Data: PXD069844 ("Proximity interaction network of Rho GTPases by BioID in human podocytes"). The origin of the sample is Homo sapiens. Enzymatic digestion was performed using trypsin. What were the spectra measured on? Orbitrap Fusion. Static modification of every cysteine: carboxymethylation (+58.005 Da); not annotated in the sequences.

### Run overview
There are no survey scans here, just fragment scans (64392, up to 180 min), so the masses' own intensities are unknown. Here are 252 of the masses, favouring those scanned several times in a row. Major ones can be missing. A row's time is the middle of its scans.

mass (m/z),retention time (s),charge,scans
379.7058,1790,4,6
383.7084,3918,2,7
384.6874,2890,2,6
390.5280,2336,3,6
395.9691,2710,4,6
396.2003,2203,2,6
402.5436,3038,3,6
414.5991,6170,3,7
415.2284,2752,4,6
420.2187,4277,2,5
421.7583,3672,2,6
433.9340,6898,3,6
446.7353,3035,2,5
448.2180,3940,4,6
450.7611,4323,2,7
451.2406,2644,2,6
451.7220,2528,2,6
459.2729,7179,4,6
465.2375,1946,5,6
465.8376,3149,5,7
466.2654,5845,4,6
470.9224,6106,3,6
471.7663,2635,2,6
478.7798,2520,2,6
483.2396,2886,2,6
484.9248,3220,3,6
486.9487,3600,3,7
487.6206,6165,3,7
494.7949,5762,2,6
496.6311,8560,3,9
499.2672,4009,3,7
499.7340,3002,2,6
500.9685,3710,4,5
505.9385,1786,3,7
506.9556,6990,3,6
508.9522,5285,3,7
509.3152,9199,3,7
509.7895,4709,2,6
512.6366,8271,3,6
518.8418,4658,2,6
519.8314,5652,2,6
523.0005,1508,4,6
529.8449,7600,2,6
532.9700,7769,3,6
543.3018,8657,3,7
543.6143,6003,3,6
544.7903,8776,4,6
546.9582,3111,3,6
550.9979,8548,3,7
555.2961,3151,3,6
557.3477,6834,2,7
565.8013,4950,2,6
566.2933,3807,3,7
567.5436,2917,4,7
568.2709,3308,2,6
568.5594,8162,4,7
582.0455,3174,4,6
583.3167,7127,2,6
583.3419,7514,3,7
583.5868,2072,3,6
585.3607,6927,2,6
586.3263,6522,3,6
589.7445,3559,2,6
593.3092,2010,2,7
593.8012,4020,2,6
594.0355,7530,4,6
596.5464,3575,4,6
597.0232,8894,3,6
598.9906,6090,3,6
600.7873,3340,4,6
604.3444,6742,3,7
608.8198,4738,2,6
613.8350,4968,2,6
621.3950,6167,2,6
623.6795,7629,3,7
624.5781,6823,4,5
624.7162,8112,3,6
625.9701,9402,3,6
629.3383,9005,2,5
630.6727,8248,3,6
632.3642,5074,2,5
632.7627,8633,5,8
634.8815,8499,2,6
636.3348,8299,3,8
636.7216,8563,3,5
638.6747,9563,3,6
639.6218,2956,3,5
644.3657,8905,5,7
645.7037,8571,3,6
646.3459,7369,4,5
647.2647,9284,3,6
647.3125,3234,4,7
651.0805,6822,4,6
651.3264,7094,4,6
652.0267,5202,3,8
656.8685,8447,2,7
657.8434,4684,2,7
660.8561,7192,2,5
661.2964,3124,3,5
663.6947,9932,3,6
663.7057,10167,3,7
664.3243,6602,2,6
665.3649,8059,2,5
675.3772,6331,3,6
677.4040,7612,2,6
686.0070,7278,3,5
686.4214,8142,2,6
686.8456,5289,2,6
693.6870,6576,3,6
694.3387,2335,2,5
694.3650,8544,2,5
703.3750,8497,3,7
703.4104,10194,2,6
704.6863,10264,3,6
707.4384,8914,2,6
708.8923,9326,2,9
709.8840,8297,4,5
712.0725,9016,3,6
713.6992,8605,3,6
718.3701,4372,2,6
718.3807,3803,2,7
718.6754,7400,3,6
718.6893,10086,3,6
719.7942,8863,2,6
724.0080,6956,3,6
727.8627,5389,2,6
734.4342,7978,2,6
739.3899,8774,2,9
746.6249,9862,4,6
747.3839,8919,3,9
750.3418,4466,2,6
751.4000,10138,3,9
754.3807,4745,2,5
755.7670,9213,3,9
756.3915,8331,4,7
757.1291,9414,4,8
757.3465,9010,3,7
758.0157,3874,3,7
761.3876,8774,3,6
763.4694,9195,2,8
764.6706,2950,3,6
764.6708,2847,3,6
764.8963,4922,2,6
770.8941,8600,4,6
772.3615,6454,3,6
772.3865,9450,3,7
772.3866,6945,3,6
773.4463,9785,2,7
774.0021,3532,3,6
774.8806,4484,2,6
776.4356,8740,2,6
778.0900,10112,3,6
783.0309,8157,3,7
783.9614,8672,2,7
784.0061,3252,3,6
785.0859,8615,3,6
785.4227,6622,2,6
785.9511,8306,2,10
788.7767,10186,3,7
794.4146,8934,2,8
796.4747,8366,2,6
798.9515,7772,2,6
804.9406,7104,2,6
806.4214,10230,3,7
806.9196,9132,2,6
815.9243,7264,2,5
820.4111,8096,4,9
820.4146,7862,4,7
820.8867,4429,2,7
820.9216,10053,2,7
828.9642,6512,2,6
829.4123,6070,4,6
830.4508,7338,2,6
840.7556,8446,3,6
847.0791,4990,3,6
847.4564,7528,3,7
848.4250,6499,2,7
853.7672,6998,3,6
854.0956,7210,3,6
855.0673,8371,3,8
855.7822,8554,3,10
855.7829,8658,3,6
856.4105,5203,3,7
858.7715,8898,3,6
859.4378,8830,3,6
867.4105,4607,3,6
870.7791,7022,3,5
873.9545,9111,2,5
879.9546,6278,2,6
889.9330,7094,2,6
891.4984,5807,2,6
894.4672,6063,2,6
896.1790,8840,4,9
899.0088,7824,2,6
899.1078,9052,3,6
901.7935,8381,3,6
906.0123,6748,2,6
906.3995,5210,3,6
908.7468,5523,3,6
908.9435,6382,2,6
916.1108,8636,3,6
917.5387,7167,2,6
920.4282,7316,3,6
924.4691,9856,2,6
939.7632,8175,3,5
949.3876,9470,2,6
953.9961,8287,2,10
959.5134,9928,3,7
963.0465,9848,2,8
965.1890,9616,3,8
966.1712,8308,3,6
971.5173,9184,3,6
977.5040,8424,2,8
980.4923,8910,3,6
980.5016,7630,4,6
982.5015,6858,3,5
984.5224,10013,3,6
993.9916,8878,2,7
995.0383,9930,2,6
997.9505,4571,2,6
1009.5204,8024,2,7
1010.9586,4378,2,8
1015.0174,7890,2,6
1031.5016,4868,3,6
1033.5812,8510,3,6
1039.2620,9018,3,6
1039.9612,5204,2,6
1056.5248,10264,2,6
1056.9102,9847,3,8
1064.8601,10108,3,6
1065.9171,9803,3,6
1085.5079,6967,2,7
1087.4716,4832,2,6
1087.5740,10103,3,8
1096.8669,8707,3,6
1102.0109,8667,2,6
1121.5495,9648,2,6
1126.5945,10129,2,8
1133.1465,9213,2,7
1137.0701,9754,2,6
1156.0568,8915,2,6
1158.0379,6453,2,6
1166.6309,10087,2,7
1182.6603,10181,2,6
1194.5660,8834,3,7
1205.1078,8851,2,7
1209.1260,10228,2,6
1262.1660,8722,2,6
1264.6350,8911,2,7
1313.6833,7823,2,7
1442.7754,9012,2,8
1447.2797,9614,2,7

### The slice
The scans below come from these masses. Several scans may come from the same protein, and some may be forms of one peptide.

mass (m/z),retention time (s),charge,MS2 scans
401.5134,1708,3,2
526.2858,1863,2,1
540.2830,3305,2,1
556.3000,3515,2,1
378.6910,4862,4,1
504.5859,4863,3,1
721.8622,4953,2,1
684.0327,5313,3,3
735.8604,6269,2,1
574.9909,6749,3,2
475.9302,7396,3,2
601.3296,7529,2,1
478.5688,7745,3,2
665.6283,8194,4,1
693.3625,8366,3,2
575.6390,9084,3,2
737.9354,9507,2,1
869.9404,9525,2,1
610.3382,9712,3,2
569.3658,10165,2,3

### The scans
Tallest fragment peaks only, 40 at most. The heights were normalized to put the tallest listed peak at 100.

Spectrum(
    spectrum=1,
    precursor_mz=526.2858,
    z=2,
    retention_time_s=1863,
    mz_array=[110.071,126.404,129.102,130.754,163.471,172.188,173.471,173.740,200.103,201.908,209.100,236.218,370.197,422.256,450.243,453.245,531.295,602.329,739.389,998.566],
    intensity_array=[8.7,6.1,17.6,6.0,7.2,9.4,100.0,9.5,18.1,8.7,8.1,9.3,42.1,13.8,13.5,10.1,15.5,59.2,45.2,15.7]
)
Fragment ions: 531.295 is y4, 602.329 is y5, 739.389 is y6, 370.197 is y6++, 200.103 is b3, 450.243 is b5, 422.256 is a5, 110.071 is imm H
Best candidate: AGALHAQVER (probable)
Protein: Myb-binding protein 1A (MYBBP1A, Q9BQG0)

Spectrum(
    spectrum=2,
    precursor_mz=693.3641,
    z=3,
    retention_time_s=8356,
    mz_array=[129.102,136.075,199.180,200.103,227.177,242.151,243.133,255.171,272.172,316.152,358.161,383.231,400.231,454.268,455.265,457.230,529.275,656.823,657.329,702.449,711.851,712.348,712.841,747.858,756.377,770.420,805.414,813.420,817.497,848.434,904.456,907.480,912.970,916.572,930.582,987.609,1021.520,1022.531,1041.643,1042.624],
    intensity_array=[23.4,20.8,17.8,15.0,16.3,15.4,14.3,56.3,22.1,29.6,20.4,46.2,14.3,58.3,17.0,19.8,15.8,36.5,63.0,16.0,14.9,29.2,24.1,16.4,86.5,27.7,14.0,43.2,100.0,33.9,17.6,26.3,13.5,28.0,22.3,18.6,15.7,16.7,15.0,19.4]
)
Fragment ions: 272.172 is y2, 400.231 is y3, 529.275 is y4, 657.329 is y5, 770.420 is y6, 907.480 is y7, 1021.520 is y8, 656.823 is y10++, 756.377 is y12++, 848.434 is y14++, 255.171 is b2, 383.231 is b3, 454.268 is b4, 711.851 is y11-H2O++, 712.348 is y11-NH3++, 747.858 is y12-NH3++, 227.177 is a2, 200.103 is QA internal, 242.151 is LQ internal, 136.075 is imm Y, 1022.531 is y8 13C
Best candidate: [Formyl]-LLQALAQYQNHLQEQPR (probable)
Protein: Myb-binding protein 1A (MYBBP1A, Q9BQG0)

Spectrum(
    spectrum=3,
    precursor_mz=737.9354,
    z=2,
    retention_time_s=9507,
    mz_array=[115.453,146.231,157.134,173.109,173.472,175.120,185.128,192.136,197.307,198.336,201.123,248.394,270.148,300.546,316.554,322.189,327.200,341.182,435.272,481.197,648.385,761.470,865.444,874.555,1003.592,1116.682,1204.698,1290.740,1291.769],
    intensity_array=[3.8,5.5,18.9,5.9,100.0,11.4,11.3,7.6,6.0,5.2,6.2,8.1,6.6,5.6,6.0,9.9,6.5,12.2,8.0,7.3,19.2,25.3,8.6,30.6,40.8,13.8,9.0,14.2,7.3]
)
Fragment ions: 175.120 is y1, 322.189 is y2, 435.272 is y3, 648.385 is y5, 761.470 is y6, 874.555 is y7, 1003.592 is y8, 1116.682 is y9, 1290.740 is y11, 185.128 is b2, 341.182 is b4-H2O, 157.134 is a2, 201.123 is LS internal
Best candidate: ALSSLELLNVLFR (secure)
Protein: Myb-binding protein 1A (MYBBP1A, Q9BQG0)

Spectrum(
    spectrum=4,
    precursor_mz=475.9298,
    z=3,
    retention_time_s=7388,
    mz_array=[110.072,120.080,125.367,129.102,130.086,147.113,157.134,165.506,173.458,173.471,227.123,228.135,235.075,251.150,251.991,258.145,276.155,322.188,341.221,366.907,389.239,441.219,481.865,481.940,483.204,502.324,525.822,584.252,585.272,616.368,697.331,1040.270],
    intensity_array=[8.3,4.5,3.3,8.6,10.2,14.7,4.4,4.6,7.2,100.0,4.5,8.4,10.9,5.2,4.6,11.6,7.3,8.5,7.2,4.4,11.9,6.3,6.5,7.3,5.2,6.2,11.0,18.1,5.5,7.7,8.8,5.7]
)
Fragment ions: 147.113 is y1, 276.155 is y2, 389.239 is y3, 502.324 is y4, 616.368 is y5, 525.822 is y9++, 584.252 is b5, 697.331 is b6, 129.102 is y1-H2O, 130.086 is y1-NH3, 258.145 is y2-H2O, 235.075 is a2, 322.188 is LHA internal, 341.221 is ILN internal, 483.204 is CLHA internal, 110.072 is imm H
Best candidate: TCLHAILNILEK (secure)
Protein: Nuclear pore complex protein Nup205 (NUP205, Q92621)

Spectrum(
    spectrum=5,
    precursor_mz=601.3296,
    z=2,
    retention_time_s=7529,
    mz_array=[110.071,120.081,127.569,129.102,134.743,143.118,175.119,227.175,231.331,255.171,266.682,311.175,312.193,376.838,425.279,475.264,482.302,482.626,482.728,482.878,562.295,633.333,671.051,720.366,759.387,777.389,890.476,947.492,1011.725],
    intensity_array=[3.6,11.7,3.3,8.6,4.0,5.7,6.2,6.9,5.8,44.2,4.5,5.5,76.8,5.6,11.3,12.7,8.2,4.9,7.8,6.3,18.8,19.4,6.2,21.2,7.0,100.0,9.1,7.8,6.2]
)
Fragment ions: 175.119 is y1, 633.333 is b5, 720.366 is b6, 777.389 is b7, 890.476 is b8, 759.387 is b7-H2O, 110.071 is imm H
Best candidate: MYPKLSGLHR (probable)
Protein: Neuron navigator 1 (NAV1, Q8NEY1)

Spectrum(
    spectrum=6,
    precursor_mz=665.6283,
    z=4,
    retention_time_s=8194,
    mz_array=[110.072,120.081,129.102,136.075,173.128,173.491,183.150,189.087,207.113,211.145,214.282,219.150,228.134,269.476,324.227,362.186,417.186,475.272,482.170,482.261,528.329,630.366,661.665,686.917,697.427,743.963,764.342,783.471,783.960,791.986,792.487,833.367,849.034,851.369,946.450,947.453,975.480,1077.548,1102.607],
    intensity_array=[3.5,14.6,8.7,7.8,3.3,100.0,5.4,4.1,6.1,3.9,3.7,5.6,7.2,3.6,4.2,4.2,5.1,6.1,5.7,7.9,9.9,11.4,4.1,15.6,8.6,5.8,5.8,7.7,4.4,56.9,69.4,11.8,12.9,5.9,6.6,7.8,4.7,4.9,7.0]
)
Fragment ions: 630.366 is y11++, 686.917 is y12++, 791.986 is y14++, 528.329 is y14+++, 362.186 is b3, 475.272 is b4, 764.342 is b6, 851.369 is b7, 1077.548 is b9, 783.471 is y14-NH3++, 833.367 is b7-H2O, 417.186 is b7-H2O++, 946.450 is b8-H2O, 947.453 is b8-NH3, 110.072 is imm H, 792.487 is y14++ 13C
Best candidate: [Formyl]-HPVLCQSLLPILVQHITGPVRPR (outside chance)
Protein: Myb-binding protein 1A (MYBBP1A, Q9BQG0), if the peptide is right

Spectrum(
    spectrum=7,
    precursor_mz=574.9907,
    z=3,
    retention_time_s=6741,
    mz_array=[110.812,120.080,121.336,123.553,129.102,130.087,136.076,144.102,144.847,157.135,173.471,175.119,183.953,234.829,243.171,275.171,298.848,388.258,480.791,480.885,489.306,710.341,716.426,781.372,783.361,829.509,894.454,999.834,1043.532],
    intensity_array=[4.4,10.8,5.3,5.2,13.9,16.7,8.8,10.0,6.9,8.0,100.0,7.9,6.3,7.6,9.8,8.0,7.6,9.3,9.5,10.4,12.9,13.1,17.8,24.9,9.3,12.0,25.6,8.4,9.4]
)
Fragment ions: 275.171 is y2, 388.258 is y3, 489.306 is y4, 716.426 is y6, 829.509 is y7, 710.341 is b6, 781.372 is b7, 894.454 is b8, 129.102 is y1-H2O, 130.087 is y1-NH3
Best candidate: AVQHCLALLNLTLQK (secure)
Protein: Nuclear pore complex protein Nup205 (NUP205, Q92621)

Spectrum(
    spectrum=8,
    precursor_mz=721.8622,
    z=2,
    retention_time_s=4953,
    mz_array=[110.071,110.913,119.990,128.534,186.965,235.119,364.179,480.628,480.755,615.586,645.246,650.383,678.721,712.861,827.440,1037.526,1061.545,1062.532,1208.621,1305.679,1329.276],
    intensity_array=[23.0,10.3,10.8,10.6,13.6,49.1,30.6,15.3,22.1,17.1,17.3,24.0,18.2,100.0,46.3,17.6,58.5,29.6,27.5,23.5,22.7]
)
Fragment ions: 827.440 is y7, 1061.545 is y9, 1208.621 is y10, 1305.679 is y11, 235.119 is b2, 364.179 is b3-H2O, 712.861 is precursor-H2O++, 110.071 is imm H
Best candidate: HPFSFPLENQAR (probable)
Protein: Myb-binding protein 1A (MYBBP1A, Q9BQG0)

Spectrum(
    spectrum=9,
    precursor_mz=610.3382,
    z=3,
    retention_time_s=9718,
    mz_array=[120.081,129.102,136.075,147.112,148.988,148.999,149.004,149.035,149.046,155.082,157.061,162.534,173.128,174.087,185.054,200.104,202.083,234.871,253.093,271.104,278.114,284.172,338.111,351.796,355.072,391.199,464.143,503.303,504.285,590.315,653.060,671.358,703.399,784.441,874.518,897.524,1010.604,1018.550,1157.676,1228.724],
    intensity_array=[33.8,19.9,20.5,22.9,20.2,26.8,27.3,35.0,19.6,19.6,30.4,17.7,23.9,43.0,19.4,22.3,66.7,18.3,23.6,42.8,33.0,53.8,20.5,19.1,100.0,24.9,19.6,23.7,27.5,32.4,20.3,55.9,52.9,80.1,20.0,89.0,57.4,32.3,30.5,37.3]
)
Fragment ions: 147.112 is y1, 284.172 is y2, 671.358 is y5, 784.441 is y6, 897.524 is y7, 1010.604 is y8, 1157.676 is y9, 1228.724 is y10, 202.083 is b2, 129.102 is y1-H2O, 185.054 is b2-NH3, 271.104 is b3-H2O, 174.087 is a2, 200.104 is AGA internal, 120.081 is imm F
Best candidate: NSSLAGAAFLLLCLLHK (secure)
Protein: ATP-binding cassette sub-family D member 3 (ABCD3, P28288)
Looks chimeric with: YNIIPVLSDILQESVK/3 at m/z 611.01, with 278.114 is b2, 391.199 is b3, 504.285 is b4, 590.315 is y5, 703.399 is y6, 1018.550 is y9

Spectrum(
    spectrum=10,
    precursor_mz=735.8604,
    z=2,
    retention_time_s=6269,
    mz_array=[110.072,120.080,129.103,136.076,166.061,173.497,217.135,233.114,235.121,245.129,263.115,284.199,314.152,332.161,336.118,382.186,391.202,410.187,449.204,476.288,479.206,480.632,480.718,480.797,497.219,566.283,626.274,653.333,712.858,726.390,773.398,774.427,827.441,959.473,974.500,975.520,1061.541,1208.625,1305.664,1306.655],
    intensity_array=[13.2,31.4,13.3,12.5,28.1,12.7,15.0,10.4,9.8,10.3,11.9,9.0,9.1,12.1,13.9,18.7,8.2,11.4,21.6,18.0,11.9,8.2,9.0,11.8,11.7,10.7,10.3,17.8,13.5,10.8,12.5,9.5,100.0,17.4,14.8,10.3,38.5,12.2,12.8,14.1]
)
Fragment ions: 827.441 is y7, 974.500 is y8, 1061.541 is y9, 1208.625 is y10, 1305.664 is y11, 653.333 is y11++, 166.061 is b1, 263.115 is b2, 410.187 is b3, 497.219 is b4, 479.206 is b4-H2O, 626.274 is b5-H2O, 235.121 is a2, 382.186 is a3, 217.135 is PF-CO internal, 245.129 is PF internal, 314.152 is PFS-H2O internal, 332.161 is PFS internal, 110.072 is imm H, 120.080 is imm F
Best candidate: [Formyl]-HPFSFPLENQAR (uncertain)
Protein: Myb-binding protein 1A (MYBBP1A, Q9BQG0), if the peptide is right

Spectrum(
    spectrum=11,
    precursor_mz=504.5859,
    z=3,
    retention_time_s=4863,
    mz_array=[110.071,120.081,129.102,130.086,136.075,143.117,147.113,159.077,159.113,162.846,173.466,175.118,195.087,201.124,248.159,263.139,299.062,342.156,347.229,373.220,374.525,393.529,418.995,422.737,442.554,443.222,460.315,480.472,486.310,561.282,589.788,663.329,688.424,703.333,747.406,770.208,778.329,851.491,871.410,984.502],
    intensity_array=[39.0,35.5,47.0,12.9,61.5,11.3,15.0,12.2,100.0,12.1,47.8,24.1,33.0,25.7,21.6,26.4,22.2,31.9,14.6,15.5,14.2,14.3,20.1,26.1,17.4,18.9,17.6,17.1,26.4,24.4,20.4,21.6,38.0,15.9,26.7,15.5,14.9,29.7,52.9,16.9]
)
Fragment ions: 175.118 is y1, 373.220 is y3, 486.310 is y4, 871.410 is y7, 984.502 is y8, 561.282 is y9++, 589.788 is y10++, 393.529 is y10+++, 663.329 is y11++, 442.554 is y11+++, 159.113 is a2, 342.156 is FGH internal, 110.071 is imm H, 120.081 is imm F
Best candidate: SVFGHICSHLTPR (secure)
Protein: Myb-binding protein 1A (MYBBP1A, Q9BQG0)

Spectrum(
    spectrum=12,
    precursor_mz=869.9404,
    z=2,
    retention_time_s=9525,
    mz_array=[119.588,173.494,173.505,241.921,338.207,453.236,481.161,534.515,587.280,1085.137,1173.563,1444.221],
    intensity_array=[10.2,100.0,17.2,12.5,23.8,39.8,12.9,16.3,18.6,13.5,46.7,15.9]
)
Fragment ions: 1173.563 is y10, 587.280 is y10++, 338.207 is b3, 453.236 is b4
Best candidate: [Gln->pyro-Glu]-QLLDLPLDTDLENEK (uncertain)
Protein: Centromere/kinetochore protein zw10 homolog (ZW10, O43264), if the peptide is right

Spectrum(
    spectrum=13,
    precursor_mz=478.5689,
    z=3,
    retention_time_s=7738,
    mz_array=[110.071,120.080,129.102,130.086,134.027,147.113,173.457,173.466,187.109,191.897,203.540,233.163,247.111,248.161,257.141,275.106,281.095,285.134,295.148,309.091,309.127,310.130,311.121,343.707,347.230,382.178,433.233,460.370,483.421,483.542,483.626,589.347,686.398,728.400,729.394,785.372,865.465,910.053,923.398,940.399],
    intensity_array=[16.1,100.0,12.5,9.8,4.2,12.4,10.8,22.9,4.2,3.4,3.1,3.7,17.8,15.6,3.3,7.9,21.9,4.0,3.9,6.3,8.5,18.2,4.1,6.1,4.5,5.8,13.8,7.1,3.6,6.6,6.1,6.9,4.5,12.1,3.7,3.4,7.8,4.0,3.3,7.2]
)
Fragment ions: 147.113 is y1, 248.161 is y2, 347.230 is y3, 728.400 is y6, 865.465 is y7, 433.233 is y7++, 309.091 is b2, 940.399 is b7, 129.102 is y1-H2O, 130.086 is y1-NH3, 281.095 is a2, 247.111 is CL-CO internal, 257.141 is FH-CO internal, 275.106 is CL internal, 285.134 is FH internal, 382.178 is SFF internal, 110.071 is imm H, 120.080 is imm F
Best candidate: FCLFHSFFVTK (secure)
Protein: Myb-binding protein 1A (MYBBP1A, Q9BQG0)

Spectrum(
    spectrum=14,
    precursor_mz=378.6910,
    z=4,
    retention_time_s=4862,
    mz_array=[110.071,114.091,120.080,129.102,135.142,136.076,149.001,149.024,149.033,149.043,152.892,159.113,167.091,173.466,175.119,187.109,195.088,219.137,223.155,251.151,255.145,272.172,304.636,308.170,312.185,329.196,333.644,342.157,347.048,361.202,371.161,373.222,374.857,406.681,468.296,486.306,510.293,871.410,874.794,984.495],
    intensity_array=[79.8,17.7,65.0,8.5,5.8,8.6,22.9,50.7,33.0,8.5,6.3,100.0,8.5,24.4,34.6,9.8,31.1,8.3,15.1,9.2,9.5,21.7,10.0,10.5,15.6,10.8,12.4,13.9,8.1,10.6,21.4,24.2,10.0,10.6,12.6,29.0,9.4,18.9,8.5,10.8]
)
Same neutral mass as scan 11, at another charge and at about the same time. The peaks in common include that scan's y1, y3, y4, y7 and y8.
Fragment ions: 175.119 is y1, 272.172 is y2, 373.222 is y3, 486.306 is y4, 312.185 is y5++, 871.410 is y7, 984.495 is y8, 187.109 is b2, 255.145 is y2-NH3, 468.296 is y4-H2O, 159.113 is a2, 195.088 is GH internal, 223.155 is HI-CO internal, 251.151 is HI internal, 308.170 is GHI internal, 342.157 is FGH internal, 110.071 is imm H, 120.080 is imm F
Best candidate: SVFGHICSHLTPR (secure)
Protein: Myb-binding protein 1A (MYBBP1A, Q9BQG0)

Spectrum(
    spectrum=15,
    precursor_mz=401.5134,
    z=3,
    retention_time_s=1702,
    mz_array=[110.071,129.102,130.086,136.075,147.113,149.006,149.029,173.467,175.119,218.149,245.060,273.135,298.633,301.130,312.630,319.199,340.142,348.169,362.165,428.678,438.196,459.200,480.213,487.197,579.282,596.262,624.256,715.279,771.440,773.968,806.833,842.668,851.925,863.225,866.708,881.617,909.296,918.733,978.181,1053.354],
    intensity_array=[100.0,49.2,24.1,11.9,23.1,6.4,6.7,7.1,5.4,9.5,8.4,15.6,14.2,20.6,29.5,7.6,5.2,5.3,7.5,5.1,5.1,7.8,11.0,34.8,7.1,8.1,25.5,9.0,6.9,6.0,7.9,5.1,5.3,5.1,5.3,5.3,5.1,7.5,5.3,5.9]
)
Fragment ions: 147.113 is y1, 218.149 is y2, 319.199 is y3, 480.213 is y4, 579.282 is y5, 301.130 is b2, 487.197 is b4, 624.256 is b5, 312.630 is b5++, 362.165 is b6++, 129.102 is y1-H2O, 130.086 is y1-NH3, 340.142 is b3-H2O, 273.135 is a2, 459.200 is a4, 596.262 is a5, 110.071 is imm H, 136.075 is imm Y
Best candidate: HYGEHVCTAK (secure)
Protein: Myb-binding protein 1A (MYBBP1A, Q9BQG0)

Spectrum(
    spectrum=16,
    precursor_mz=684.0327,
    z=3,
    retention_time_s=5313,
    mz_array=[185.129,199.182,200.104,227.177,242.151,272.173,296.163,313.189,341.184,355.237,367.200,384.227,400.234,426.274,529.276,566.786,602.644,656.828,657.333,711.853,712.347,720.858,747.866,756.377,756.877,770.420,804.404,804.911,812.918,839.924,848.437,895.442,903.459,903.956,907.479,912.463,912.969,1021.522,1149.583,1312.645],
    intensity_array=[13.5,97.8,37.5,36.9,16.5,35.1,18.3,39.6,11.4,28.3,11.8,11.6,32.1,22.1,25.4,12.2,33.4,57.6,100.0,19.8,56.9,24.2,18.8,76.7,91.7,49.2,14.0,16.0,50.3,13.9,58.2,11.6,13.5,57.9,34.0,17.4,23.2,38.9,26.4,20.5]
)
Compared with scan 2, the neutral mass is about 27.99 Da lighter. Recurring here: that scan's y4, y5, y6, y7, y8, y10++, y12++ and y14++. Shifted by that mass: scan 2's b2 to 227.177, b3 to 355.237, b4 to 426.274.
Fragment ions: 272.173 is y2, 400.234 is y3, 529.276 is y4, 657.333 is y5, 770.420 is y6, 907.479 is y7, 1021.522 is y8, 1149.583 is y9, 1312.645 is y10, 656.828 is y10++, 720.858 is y11++, 756.377 is y12++, 812.918 is y13++, 848.437 is y14++, 912.463 is y15++, 227.177 is b2, 355.237 is b3, 426.274 is b4, 566.786 is y9-NH3++, 711.853 is y11-H2O++, 712.347 is y11-NH3++, 747.866 is y12-NH3++, 804.404 is y13-NH3++, 839.924 is y14-NH3++, 903.459 is y15-H2O++, 903.956 is y15-NH3++, 199.182 is a2, 185.129 is AL internal, 200.104 is QA internal, 242.151 is LQ internal, 313.189 is LQA internal, 384.227 is QALA internal, 756.877 is y12++ 13C, 804.911 is y13-NH3++ 13C, 912.969 is y15++ 13C
Best candidate: LLQALAQYQNHLQEQPR (secure)
Protein: Myb-binding protein 1A (MYBBP1A, Q9BQG0)

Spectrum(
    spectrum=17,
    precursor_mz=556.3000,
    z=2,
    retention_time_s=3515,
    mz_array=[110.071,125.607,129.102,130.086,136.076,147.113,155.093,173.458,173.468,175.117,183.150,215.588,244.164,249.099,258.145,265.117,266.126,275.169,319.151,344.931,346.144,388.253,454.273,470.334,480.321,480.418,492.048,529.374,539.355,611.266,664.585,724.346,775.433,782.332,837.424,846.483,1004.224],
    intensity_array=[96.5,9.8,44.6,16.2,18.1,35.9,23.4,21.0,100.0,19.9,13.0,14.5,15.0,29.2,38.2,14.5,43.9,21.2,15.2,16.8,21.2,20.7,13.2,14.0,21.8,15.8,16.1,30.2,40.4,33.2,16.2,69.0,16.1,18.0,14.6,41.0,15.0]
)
Fragment ions: 147.113 is y1, 275.169 is y2, 388.253 is y3, 775.433 is y6, 846.483 is y7, 266.126 is b2, 611.266 is b5, 724.346 is b6, 837.424 is b7, 129.102 is y1-H2O, 130.086 is y1-NH3, 258.145 is y2-NH3, 249.099 is b2-NH3, 319.151 is b3-H2O, 346.144 is ACL internal, 110.071 is imm H
Best candidate: HQACLLLQK (secure)
Protein: Myb-binding protein 1A (MYBBP1A, Q9BQG0)

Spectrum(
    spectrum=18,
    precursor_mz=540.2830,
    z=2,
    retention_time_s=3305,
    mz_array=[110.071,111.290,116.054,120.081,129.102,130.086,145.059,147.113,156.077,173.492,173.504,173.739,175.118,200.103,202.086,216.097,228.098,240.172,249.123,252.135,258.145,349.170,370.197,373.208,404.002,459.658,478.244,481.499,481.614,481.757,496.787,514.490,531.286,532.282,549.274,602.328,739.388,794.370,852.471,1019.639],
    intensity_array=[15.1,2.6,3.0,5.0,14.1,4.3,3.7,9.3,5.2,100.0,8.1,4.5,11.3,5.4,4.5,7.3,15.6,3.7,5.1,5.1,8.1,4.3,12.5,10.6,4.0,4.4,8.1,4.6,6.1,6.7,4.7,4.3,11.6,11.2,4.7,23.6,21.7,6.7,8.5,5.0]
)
Compared with scan 1, this peptide measures about 27.99 Da heavier. Shared peaks include scan 1's y4, y5, y6 and y6++. Moved by the same mass: that scan's b3 to 228.098, b5 to 478.244.
Fragment ions: 175.118 is y1, 531.286 is y4, 602.328 is y5, 739.388 is y6, 370.197 is y6++, 852.471 is y7, 228.098 is b3, 478.244 is b5, 549.274 is b6, 481.757 is y9-H2O++, 200.103 is a3, 110.071 is imm H
Best candidate: [Formyl]-AGALHAQVER (probable)
Protein: Myb-binding protein 1A (MYBBP1A, Q9BQG0)

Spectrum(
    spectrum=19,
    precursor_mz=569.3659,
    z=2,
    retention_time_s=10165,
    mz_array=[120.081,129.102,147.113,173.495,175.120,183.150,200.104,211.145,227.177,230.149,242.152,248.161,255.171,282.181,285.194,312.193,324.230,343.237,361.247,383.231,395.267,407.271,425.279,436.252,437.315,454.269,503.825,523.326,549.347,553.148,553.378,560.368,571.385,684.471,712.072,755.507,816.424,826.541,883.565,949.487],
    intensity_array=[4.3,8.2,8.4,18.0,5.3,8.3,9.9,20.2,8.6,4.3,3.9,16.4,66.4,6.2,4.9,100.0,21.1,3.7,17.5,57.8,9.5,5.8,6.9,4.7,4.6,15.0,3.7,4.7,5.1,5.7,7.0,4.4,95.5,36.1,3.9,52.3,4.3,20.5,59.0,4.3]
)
Fragment ions: 147.113 is y1, 248.161 is y2, 361.247 is y3, 571.385 is y5, 684.471 is y6, 755.507 is y7, 826.541 is y8, 883.565 is y9, 255.171 is b2, 312.193 is b3, 383.231 is b4, 454.269 is b5, 129.102 is y1-H2O, 230.149 is y2-H2O, 343.237 is y3-H2O, 553.378 is y5-H2O, 549.347 is b6-H2O, 227.177 is a2, 560.368 is precursor-H2O++, 183.150 is LP-CO internal, 200.104 is GAA internal, 211.145 is LP internal, 242.152 is LGA internal, 282.181 is ALP internal, 324.230 is LPL internal, 395.267 is ALPL internal, 425.279 is PLLT internal, 437.315 is LPLL internal
Best candidate: [Formyl]-LLGAALPLLTK (probable)
Protein: Myb-binding protein 1A (MYBBP1A, Q9BQG0)

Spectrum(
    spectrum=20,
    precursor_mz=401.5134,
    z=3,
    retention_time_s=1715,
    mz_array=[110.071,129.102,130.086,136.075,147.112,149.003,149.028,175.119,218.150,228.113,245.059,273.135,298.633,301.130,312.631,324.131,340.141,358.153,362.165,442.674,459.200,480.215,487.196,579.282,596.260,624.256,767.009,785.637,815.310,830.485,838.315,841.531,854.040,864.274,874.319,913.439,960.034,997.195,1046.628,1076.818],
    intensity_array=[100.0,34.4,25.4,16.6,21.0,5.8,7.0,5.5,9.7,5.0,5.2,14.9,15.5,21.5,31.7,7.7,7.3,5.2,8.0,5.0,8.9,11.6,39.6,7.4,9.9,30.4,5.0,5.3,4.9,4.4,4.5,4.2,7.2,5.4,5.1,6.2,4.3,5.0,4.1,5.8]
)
Same precursor as scan 15 and at about the same time. Recurring here: scan 15's b4, b5, b5++, b6++, y1, y2, y4 and y5.
Fragment ions: 147.112 is y1, 218.150 is y2, 480.215 is y4, 579.282 is y5, 301.130 is b2, 358.153 is b3, 487.196 is b4, 624.256 is b5, 312.631 is b5++, 362.165 is b6++, 442.674 is b7++, 129.102 is y1-H2O, 130.086 is y1-NH3, 340.141 is b3-H2O, 273.135 is a2, 459.200 is a4, 596.260 is a5, 324.131 is GEH internal, 110.071 is imm H, 136.075 is imm Y
Best candidate: HYGEHVCTAK (secure)
Protein: Myb-binding protein 1A (MYBBP1A, Q9BQG0)

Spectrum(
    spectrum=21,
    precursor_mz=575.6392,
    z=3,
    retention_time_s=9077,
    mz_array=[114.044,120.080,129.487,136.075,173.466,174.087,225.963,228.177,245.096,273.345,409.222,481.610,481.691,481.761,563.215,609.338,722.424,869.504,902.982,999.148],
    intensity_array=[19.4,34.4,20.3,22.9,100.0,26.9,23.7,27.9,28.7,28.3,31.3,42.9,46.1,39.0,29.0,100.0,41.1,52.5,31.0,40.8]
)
Fragment ions: 409.222 is y3, 609.338 is y5, 722.424 is y6, 869.504 is y7, 174.087 is a2, 120.080 is imm F
Best candidate: NSPLTVPM[Oxidation]FLSLFSR (probable)
Protein: Myb-binding protein 1A (MYBBP1A, Q9BQG0)

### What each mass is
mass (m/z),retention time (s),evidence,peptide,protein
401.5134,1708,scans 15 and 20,HYGEHVCTAK,MYBBP1A
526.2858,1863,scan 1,AGALHAQVER,MYBBP1A
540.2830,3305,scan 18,[Formyl]-AGALHAQVER,MYBBP1A
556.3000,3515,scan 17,HQACLLLQK,MYBBP1A
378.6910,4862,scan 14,SVFGHICSHLTPR,MYBBP1A
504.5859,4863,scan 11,SVFGHICSHLTPR,MYBBP1A
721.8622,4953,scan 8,HPFSFPLENQAR,MYBBP1A
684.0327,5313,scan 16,LLQALAQYQNHLQEQPR,MYBBP1A
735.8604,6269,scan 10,[Formyl]-HPFSFPLENQAR (only a guess),"MYBBP1A, if the peptide is right"
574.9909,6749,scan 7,AVQHCLALLNLTLQK,NUP205
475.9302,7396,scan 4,TCLHAILNILEK,NUP205
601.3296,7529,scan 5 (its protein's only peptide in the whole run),MYPKLSGLHR,NAV1 (rests on one peptide)
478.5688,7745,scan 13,FCLFHSFFVTK,MYBBP1A
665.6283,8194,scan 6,[Formyl]-HPVLCQSLLPILVQHITGPVRPR (only a guess),"MYBBP1A, if the peptide is right"
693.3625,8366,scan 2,[Formyl]-LLQALAQYQNHLQEQPR,MYBBP1A
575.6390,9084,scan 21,NSPLTVPM[Oxidation]FLSLFSR,MYBBP1A
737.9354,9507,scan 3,ALSSLELLNVLFR,MYBBP1A
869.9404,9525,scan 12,[Gln->pyro-Glu]-QLLDLPLDTDLENEK (uncertain),"ZW10, if the peptide is right"
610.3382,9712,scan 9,NSSLAGAAFLLLCLLHK,ABCD3
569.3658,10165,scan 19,[Formyl]-LLGAALPLLTK,MYBBP1A

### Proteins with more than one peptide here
- Scans 1, 2, 3, 8, 11, 13, 14, 15, 16, 17, 18, 19, 20 and 21: 10 peptides of Myb-binding protein 1A (MYBBP1A, Q9BQG0). These scans cover residues 162-178, 308-318, 332-341, 478-488, 499-510, 672-684, 897-906, 990-1004, 1028-1036 and 1082-1094 of its 1328 residues. Scans 6 and 10 may belong here too.
- Scans 4 and 7: 2 peptides of Nuclear pore complex protein Nup205 (NUP205, Q92621). These scans cover residues 845-859 and 1031-1042 of its 2012 residues.